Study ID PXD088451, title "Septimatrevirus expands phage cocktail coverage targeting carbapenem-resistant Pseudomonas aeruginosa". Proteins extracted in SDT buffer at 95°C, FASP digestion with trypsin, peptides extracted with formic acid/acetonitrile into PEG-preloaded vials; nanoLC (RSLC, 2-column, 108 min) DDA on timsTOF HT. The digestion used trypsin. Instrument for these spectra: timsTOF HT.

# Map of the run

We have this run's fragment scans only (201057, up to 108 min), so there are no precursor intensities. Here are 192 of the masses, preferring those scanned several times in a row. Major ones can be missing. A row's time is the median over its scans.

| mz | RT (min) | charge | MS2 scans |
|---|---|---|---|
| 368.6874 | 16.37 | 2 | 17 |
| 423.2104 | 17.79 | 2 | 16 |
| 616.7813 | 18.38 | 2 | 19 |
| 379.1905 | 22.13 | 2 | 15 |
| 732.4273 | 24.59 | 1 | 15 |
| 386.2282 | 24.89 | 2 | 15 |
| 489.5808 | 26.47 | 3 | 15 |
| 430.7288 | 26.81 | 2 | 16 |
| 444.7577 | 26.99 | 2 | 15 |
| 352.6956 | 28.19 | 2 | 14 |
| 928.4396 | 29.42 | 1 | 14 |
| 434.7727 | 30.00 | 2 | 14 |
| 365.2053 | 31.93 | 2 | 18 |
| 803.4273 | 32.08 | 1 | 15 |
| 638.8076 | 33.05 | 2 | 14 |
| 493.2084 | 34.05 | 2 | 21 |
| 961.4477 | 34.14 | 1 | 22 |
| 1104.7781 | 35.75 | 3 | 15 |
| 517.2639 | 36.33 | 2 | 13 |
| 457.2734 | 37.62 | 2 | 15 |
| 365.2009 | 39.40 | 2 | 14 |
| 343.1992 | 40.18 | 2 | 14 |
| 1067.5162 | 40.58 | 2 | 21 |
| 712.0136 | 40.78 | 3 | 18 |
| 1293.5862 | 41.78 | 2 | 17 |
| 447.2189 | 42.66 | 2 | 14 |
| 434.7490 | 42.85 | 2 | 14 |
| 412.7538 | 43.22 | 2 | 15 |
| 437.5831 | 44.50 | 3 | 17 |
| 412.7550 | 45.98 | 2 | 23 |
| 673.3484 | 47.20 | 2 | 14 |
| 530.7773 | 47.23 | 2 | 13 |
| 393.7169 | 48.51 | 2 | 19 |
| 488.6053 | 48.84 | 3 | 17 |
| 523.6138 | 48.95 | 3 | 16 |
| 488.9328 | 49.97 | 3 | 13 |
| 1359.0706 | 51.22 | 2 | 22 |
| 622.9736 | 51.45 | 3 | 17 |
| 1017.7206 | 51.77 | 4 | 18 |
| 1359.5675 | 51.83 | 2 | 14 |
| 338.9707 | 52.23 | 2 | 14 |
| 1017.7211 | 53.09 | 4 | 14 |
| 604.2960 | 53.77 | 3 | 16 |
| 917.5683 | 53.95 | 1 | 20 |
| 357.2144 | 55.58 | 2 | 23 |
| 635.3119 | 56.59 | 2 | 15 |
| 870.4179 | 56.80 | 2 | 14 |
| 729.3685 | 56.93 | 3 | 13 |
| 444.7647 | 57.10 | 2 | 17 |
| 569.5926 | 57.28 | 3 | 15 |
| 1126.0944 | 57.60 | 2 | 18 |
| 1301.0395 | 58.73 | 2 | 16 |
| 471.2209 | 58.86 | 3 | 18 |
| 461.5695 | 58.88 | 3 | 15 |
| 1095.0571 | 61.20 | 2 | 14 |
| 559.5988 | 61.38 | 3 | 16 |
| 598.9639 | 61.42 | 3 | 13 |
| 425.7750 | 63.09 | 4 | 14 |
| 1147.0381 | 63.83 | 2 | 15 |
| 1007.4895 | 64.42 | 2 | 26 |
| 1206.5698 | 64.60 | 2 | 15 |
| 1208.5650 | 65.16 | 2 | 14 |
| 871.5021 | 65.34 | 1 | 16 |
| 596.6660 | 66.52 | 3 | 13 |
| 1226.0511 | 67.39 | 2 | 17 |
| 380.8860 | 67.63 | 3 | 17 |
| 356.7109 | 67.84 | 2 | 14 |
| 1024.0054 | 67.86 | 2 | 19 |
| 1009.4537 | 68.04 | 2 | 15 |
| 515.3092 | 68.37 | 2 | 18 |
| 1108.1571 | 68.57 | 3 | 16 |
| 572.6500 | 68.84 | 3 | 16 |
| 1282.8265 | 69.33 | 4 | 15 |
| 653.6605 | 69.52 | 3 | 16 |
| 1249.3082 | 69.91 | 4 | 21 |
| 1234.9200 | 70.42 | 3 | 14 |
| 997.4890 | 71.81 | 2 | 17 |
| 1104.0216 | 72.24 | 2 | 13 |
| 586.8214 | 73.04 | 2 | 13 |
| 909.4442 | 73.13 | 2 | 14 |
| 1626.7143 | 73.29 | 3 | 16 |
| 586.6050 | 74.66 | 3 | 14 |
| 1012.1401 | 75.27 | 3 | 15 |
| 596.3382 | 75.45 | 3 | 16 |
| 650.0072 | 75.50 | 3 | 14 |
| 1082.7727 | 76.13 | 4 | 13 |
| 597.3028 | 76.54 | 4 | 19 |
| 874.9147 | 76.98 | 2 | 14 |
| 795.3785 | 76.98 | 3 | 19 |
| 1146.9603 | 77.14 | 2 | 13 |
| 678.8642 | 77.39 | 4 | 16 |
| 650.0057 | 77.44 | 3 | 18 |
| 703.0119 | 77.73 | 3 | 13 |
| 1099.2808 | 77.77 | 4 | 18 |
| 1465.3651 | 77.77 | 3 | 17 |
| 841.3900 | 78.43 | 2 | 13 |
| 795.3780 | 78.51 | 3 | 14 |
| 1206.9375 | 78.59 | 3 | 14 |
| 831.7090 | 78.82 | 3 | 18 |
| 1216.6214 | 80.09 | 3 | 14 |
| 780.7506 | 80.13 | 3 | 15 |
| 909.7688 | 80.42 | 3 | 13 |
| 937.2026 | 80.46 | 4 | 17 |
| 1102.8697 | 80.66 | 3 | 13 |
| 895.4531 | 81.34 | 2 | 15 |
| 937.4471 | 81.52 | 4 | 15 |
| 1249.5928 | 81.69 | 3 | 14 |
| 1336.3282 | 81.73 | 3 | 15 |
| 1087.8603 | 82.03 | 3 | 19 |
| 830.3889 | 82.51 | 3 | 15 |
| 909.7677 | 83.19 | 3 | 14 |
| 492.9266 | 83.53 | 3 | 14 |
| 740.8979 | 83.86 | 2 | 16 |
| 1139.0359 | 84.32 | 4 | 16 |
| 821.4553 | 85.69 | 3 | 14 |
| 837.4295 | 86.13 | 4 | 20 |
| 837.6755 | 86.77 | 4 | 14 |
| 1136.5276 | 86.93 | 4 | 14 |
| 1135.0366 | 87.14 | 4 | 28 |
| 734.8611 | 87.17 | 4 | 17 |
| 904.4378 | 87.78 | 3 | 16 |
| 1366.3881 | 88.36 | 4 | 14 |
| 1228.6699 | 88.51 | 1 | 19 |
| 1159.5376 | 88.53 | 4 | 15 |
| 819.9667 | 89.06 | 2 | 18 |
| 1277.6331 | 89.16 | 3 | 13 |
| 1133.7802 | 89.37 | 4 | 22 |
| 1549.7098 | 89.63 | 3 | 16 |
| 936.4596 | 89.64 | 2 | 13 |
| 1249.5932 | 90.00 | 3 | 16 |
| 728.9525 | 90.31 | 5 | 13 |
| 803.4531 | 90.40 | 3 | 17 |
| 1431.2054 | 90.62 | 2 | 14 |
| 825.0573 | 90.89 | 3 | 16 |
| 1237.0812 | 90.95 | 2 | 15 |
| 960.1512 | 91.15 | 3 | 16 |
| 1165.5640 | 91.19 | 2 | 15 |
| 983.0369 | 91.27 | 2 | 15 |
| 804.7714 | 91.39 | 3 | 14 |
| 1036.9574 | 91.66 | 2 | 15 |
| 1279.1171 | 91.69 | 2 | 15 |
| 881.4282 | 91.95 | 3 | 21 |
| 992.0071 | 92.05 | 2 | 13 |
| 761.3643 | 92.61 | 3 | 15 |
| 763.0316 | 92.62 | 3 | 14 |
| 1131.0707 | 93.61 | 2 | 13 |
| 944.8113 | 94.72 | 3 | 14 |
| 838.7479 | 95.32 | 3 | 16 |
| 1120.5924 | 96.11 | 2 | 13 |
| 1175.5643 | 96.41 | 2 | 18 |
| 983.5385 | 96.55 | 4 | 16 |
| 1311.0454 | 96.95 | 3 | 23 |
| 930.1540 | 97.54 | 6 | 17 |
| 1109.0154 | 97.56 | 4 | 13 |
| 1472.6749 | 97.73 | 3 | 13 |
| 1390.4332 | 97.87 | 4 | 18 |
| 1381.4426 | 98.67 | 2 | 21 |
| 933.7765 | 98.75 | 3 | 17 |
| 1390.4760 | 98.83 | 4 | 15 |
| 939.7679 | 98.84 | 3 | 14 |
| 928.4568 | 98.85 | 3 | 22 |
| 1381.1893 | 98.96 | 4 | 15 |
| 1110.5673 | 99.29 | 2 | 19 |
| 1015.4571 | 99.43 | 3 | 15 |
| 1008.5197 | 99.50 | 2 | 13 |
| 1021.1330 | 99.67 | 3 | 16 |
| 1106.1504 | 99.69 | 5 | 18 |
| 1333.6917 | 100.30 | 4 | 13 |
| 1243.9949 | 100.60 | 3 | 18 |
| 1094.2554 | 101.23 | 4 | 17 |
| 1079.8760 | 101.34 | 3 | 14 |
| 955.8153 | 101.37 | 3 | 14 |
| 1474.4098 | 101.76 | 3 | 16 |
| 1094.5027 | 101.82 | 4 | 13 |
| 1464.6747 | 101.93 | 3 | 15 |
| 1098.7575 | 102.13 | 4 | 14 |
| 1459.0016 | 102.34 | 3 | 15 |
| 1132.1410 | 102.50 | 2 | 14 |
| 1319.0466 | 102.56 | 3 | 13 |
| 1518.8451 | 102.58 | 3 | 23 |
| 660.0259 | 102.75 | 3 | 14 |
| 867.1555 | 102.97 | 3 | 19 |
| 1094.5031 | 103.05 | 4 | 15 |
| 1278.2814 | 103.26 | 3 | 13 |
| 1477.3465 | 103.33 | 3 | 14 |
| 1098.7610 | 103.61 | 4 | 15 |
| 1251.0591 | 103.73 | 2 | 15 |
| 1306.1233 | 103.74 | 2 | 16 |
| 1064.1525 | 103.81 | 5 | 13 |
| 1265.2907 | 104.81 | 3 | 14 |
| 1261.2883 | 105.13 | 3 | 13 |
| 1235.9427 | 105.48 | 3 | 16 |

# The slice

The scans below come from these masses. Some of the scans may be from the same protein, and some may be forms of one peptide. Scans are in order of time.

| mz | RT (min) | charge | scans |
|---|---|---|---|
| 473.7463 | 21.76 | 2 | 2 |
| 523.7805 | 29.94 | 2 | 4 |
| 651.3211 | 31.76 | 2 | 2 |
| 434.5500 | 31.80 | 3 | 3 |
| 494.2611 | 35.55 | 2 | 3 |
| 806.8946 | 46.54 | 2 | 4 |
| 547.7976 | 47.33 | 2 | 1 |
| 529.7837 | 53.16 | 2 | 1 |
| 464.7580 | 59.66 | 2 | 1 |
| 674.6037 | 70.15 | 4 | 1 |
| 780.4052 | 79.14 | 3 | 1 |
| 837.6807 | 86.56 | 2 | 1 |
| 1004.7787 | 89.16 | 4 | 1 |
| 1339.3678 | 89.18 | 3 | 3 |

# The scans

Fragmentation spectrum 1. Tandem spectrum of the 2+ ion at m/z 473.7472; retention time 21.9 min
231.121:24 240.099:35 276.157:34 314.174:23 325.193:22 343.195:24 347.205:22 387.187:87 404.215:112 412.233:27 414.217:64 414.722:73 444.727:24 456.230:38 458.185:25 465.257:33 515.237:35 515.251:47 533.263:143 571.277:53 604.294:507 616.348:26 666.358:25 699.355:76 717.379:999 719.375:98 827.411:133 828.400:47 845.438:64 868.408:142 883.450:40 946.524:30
Peptide call: TQLAEQEK (confidence 0.99)
Matched peaks: 276.157 = y2, 314.174 = internal-LAE, 343.195 = b3, 387.187 = y3-NH3, 404.215 = y3, 414.217 = y7-H2O++, 515.251 = y4-H2O, 533.263 = y4, 604.294 = y5, 717.379 = y6, 845.438 = y7

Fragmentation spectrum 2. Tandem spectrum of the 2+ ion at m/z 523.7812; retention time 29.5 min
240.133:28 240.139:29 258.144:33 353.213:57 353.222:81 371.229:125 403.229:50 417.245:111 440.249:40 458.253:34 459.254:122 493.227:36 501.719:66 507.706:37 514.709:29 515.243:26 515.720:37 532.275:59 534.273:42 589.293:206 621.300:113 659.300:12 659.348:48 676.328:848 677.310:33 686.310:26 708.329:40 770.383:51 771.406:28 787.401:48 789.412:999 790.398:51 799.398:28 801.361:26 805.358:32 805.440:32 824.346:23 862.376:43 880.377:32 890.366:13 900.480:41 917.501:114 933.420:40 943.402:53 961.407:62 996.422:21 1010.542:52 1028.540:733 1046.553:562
Peptide call: EKLSGDLER (confidence 0.99)
Matched peaks: 240.133 = b2-H2O, 258.144 = b2, 353.222 = b3-H2O, 371.229 = b3, 417.245 = y3, 440.249 = b4-H2O, 458.253 = b4, 459.254 = y8++, 515.243 = y4-NH3, 532.275 = y4, 589.293 = y5, 659.300 = y6-NH3, 676.328 = y6, 771.406 = y7-H2O, 789.412 = y7, 900.480 = y8-NH3, 917.501 = y8, 1046.553 = p

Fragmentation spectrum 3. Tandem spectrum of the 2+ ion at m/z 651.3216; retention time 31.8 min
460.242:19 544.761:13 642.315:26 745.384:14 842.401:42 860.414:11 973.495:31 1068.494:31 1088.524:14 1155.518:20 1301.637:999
Peptide call: GGVDLDREPESK (confidence 0.99)
Matched peaks: 460.242 = y4, 544.761 = y9++, 642.315 = p-H2O++, 745.384 = y6, 842.401 = b8, 860.414 = y7, 973.495 = y8, 1068.494 = b10, 1088.524 = y9, 1155.518 = b11, 1301.637 = p

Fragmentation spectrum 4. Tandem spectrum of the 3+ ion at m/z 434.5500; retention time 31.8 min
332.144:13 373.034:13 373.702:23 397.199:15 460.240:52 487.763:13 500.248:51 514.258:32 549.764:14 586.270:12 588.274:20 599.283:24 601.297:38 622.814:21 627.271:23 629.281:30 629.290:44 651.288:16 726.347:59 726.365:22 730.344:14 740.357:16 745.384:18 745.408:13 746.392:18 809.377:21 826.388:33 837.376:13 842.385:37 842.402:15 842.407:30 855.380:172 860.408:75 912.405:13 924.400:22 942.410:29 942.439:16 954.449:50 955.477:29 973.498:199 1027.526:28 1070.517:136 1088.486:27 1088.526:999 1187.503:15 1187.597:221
The same neutral mass as scan 3, in a different charge state and at about the same time. Recurring here: scan 3's b8, y4, y6, y7, y8 and y9.
Peptide call: GGVDLDREPESK (confidence 0.99)
Matched peaks: 460.240 = y4, 500.248 = internal-DLDR, 622.814 = y11++, 745.384 = y6, 842.402 = b8, 860.408 = y7, 955.477 = y8-H2O, 973.498 = y8, 1070.517 = y9-H2O, 1088.526 = y9, 1187.597 = y10

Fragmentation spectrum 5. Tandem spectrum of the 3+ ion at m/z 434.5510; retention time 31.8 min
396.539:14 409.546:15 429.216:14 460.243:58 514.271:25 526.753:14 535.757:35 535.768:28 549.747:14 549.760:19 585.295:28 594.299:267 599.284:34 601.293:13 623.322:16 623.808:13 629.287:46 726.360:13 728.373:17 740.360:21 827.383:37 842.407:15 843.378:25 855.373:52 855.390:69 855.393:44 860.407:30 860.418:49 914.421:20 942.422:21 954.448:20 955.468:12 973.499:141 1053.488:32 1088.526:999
The same neutral mass as scan 3, in a different charge state and at about the same time. Recurring here: scan 3's b8, y4, y7, y8 and y9.
Peptide call: GGVDLDREPESK (confidence 0.90)
Matched peaks: 396.539 = y10+++, 460.243 = y4, 535.757 = y9-H2O++, 585.295 = y10-H2O++, 594.299 = y10++, 842.407 = b8, 843.378 = y7-NH3, 860.407 = y7, 973.499 = y8, 1088.526 = y9

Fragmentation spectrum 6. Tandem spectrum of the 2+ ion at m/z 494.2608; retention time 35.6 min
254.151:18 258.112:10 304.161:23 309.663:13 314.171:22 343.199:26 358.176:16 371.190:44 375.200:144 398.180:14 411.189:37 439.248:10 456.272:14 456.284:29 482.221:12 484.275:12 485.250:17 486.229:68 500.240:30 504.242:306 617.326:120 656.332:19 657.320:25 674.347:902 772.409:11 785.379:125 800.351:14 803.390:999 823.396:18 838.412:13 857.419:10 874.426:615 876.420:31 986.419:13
Peptide call: LAEGIEAER (confidence 0.99)
Matched peaks: 304.161 = y2, 314.171 = b3, 343.199 = a4, 358.176 = y3-NH3, 371.190 = b4, 375.200 = y3, 456.284 = a5, 484.275 = b5, 485.250 = p-H2O++, 486.229 = y4-H2O, 504.242 = y4, 617.326 = y5, 656.332 = y6-H2O, 657.320 = y6-NH3, 674.347 = y6, 785.379 = y7-H2O, 803.390 = y7, 874.426 = y8

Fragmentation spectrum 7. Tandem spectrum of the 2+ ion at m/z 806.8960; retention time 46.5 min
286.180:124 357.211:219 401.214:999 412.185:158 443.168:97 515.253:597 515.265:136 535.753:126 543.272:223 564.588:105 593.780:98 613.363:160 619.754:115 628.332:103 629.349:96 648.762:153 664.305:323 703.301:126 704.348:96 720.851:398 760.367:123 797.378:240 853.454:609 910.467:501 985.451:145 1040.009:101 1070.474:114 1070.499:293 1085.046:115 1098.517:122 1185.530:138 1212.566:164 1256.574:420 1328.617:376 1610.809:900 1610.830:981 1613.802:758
Peptide call: ATIAADC[Carbamidomethyl]GPQINPER (confidence 0.99)
Matched peaks: 286.180 = b3, 357.211 = b4, 401.214 = y3, 443.168 = internal-C[Carbamidomethyl]GPQ, 515.253 = y4, 535.753 = y9++, 543.272 = b6, 628.332 = y5, 664.305 = y12++, 703.301 = b7, 720.851 = y13++, 853.454 = y7, 910.467 = y8, 985.451 = b10, 1070.499 = y9, 1098.517 = b11, 1185.530 = y10, 1212.566 = b12, 1256.574 = y11

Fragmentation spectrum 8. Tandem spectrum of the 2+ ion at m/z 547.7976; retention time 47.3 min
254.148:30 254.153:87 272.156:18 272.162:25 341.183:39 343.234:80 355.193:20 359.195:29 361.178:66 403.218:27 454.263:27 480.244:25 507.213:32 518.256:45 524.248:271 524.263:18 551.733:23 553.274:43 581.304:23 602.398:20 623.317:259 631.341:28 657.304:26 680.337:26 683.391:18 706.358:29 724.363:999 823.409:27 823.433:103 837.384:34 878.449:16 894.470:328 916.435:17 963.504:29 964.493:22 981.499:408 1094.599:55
Peptide call: ISAVTVYADR (confidence 0.99)
Matched peaks: 254.148 = b3-H2O, 272.162 = b3, 359.195 = internal-SAVT, 403.218 = y7-H2O++, 454.263 = b5-H2O, 524.248 = y4, 623.317 = y5, 706.358 = y6-H2O, 724.363 = y6, 823.433 = y7, 894.470 = y8, 981.499 = y9

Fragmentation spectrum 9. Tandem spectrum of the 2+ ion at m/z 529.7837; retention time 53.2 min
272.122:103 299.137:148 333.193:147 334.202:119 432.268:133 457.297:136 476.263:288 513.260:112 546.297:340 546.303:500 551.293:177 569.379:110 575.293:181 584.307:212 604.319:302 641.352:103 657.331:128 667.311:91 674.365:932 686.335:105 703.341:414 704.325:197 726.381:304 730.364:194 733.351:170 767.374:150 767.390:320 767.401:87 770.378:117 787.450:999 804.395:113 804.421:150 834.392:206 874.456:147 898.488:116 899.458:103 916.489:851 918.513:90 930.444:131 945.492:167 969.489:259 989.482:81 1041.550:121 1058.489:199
Peptide call: AAELQNVWK (confidence 0.99)
Matched peaks: 272.122 = b3, 333.193 = y2, 432.268 = y3, 513.260 = b5, 546.303 = y4, 657.331 = y5-NH3, 674.365 = y5, 726.381 = b7, 787.450 = y6, 898.488 = y7-H2O, 899.458 = y7-NH3, 916.489 = y7

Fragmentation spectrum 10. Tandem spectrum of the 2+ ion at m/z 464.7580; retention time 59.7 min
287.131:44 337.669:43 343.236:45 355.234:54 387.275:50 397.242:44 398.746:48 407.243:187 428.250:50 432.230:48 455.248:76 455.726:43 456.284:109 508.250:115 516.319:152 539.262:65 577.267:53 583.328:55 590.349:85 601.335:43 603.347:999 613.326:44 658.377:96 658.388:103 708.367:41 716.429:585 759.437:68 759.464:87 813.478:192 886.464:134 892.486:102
Peptide call: DPLSEVIR (confidence 0.99)
Matched peaks: 387.275 = y3, 407.243 = y7++, 516.319 = y4, 603.347 = y5, 716.429 = y6, 813.478 = y7

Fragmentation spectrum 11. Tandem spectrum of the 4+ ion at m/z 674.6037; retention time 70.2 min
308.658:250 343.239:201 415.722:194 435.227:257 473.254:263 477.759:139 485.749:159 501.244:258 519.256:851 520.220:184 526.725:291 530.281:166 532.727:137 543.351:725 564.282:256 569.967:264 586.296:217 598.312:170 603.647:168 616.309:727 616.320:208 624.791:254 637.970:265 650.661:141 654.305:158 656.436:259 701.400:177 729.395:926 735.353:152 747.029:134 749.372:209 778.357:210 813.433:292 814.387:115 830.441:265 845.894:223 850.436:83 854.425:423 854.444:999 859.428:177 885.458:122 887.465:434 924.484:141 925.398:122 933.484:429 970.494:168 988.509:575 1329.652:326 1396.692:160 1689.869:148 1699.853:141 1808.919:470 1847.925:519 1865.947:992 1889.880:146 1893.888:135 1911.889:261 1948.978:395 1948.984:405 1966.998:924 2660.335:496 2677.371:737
Peptide call: KQFDPLTGTPLTHEAC[Carbamidomethyl]DQLTVVPK (confidence 0.99)
Matched peaks: 308.658 = b5++, 343.239 = y3, 415.722 = b7++, 435.227 = b8-H2O++, 485.749 = b9-H2O++, 501.244 = b4-H2O, 519.256 = b4, 530.281 = y9++, 543.351 = y5, 569.967 = y15+++, 603.647 = y16+++, 616.309 = b5, 637.970 = b17+++, 656.436 = y6, 701.400 = a6, 729.395 = b6, 749.372 = y13++, 830.441 = b7, 850.436 = b23+++, 854.444 = y15++, 887.465 = b8, 933.484 = y17++, 970.494 = b9-H2O, 988.509 = b9, 1396.692 = y12, 1689.869 = y15-H2O, 1808.919 = y16, 1847.925 = y17-H2O, 1865.947 = y17, 1893.888 = b17-H2O, 1911.889 = b17, 1948.978 = y18-H2O, 1966.998 = y18

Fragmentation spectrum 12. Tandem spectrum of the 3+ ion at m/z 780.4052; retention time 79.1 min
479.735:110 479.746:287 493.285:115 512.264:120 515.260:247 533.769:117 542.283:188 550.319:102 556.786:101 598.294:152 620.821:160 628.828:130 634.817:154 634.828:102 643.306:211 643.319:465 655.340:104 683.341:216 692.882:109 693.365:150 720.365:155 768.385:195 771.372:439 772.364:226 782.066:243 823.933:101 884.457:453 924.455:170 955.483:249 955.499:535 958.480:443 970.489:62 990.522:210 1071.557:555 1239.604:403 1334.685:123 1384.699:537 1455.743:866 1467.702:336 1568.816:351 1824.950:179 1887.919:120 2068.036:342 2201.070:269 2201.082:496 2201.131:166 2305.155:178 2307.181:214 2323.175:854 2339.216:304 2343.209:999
Peptide call: LHIEFFGNLGQQALQQNEPR (confidence 0.99)
Matched peaks: 479.746 = b8++, 493.285 = b4, 515.260 = y4, 533.769 = y9-NH3++, 542.283 = y9++, 628.828 = b11++, 634.817 = y11++, 643.319 = y5, 768.385 = y14-NH3++, 771.372 = y6, 884.457 = y7, 955.499 = y8, 958.480 = b8, 1071.557 = b9, 1239.604 = b11-NH3, 1384.699 = b12, 1455.743 = b13, 1568.816 = b14, 1824.950 = b16, 2068.036 = b18

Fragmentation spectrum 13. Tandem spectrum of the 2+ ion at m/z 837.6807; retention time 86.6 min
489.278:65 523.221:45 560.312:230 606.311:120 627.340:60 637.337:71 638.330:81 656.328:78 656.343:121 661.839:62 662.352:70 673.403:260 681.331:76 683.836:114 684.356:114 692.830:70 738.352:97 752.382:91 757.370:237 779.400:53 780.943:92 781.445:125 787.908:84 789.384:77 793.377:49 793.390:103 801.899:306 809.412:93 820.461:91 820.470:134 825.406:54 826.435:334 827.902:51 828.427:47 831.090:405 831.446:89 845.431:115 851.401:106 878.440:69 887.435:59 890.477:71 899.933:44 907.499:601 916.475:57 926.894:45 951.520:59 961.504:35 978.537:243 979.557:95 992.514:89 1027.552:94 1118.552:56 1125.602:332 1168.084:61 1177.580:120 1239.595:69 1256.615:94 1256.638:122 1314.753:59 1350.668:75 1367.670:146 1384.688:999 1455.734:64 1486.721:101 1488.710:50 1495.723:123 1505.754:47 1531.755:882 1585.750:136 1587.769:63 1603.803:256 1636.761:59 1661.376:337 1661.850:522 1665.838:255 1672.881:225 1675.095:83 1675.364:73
Peptide call: unidentified

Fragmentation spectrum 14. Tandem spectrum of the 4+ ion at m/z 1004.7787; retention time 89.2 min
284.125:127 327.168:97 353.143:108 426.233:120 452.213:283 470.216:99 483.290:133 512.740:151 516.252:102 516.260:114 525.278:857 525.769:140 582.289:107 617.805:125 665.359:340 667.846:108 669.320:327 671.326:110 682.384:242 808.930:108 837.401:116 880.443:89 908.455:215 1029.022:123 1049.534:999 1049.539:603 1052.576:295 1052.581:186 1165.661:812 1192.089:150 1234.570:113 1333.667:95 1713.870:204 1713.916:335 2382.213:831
Peptide call: AQLGLAQLQEIPADSVPLDASGQPAAPSAAVPSSTQLNFR (confidence 0.60)
Matched peaks: 284.125 = internal-PAD, 327.168 = internal-AAPS, 426.233 = internal-PSAAV, 483.290 = b5, 516.260 = y9-H2O++, 525.278 = y9++, 665.359 = b7-NH3, 682.384 = b7, 808.930 = y16++, 1029.022 = y21++, 1049.539 = y9, 1052.576 = b10, 1165.661 = b11, 1333.667 = y27-NH3++, 1713.870 = y17, 1713.916 = b17-H2O, 2382.213 = y24

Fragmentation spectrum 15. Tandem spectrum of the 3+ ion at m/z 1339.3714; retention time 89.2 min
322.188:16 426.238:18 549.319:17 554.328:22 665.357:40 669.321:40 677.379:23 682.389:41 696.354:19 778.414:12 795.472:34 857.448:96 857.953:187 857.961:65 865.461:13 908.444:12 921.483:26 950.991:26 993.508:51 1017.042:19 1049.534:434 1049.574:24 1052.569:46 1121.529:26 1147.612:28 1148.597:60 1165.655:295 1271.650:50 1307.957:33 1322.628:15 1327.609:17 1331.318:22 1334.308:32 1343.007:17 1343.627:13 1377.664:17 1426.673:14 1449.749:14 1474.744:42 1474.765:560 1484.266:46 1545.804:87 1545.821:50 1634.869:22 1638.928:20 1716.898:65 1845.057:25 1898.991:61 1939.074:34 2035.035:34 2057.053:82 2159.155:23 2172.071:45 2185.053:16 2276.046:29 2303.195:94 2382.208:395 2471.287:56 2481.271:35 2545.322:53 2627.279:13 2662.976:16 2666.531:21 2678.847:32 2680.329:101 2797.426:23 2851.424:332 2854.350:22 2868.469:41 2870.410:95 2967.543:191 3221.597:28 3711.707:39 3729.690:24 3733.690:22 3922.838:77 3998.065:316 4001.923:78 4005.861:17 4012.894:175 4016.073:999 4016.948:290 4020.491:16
Peptide call: AQLGLAQLQEIPADSVPLDASGQPAAPSAAVPSSTQLNFR (confidence 0.99)
Matched peaks: 322.188 = y2, 549.319 = y4, 554.328 = b6, 665.357 = b7-NH3, 677.379 = y5, 682.389 = b7, 778.414 = y6, 795.472 = b8, 857.448 = y17++, 857.953 = y17++ iso1, 865.461 = y7, 921.483 = y18++, 993.508 = y20++, 1049.534 = y9, 1052.569 = b10, 1148.597 = y10, 1165.655 = b11, 1377.664 = y28++, 1474.765 = y14, 1545.804 = y15, 1634.869 = b16, 1898.991 = y19, 2057.053 = y21, 2172.071 = y22, 2303.195 = b23, 2382.208 = y24, 2471.287 = b25, 2481.271 = y25, 2797.426 = b29, 2851.424 = y29, 2868.469 = b30, 2967.543 = b31, 3221.597 = y32, 4016.073 = p

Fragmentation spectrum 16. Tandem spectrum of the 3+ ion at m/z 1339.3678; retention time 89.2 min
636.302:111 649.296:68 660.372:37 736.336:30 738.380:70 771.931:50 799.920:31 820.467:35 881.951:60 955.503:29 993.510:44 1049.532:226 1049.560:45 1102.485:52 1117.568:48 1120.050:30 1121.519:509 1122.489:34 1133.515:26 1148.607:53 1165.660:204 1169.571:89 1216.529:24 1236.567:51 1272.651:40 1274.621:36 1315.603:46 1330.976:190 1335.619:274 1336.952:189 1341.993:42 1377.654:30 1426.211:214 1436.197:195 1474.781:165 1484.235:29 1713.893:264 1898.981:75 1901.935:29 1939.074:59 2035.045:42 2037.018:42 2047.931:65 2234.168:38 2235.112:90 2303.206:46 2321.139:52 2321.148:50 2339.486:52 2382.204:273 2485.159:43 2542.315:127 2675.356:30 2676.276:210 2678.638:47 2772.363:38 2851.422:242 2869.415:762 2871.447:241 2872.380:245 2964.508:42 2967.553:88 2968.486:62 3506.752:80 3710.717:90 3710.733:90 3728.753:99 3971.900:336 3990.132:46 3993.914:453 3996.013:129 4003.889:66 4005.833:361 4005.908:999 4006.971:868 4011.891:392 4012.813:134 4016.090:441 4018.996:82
Same precursor as scan 15 and at about the same time. The peaks in common include scan 15's b31, y9, y10, y14, y19, y20++, y24 and y29.
Peptide call: AQLGLAQLQEIPADSVPLDASGQPAAPSAAVPSSTQLNFR (confidence 0.60)
Matched peaks: 799.920 = y16-H2O++, 993.510 = y20++, 1049.532 = y9, 1148.607 = y10, 1165.660 = b11, 1426.211 = y29++, 1474.781 = y14, 1713.893 = y17, 1898.981 = y19, 2303.206 = b23, 2382.204 = y24, 2542.315 = b26, 2851.422 = y29, 2964.508 = y30, 2967.553 = b31, 4016.090 = p

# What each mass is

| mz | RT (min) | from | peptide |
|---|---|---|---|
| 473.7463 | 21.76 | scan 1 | TQLAEQEK |
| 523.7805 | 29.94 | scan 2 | EKLSGDLER |
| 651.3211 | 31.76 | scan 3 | GGVDLDREPESK |
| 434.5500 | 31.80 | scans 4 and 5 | GGVDLDREPESK |
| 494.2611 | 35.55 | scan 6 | LAEGIEAER |
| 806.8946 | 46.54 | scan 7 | ATIAADC[Carbamidomethyl]GPQINPER |
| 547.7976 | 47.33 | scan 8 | ISAVTVYADR |
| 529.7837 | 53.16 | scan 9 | AAELQNVWK |
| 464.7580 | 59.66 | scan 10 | DPLSEVIR |
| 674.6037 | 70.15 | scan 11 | KQFDPLTGTPLTHEAC[Carbamidomethyl]DQLTVVPK |
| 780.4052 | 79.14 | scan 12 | LHIEFFGNLGQQALQQNEPR |
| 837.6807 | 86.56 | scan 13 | unknown |
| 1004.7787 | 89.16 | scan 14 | AQLGLAQLQEIPADSVPLDASGQPAAPSAAVPSSTQLNFR (uncertain) |
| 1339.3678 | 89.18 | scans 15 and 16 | AQLGLAQLQEIPADSVPLDASGQPAAPSAAVPSSTQLNFR |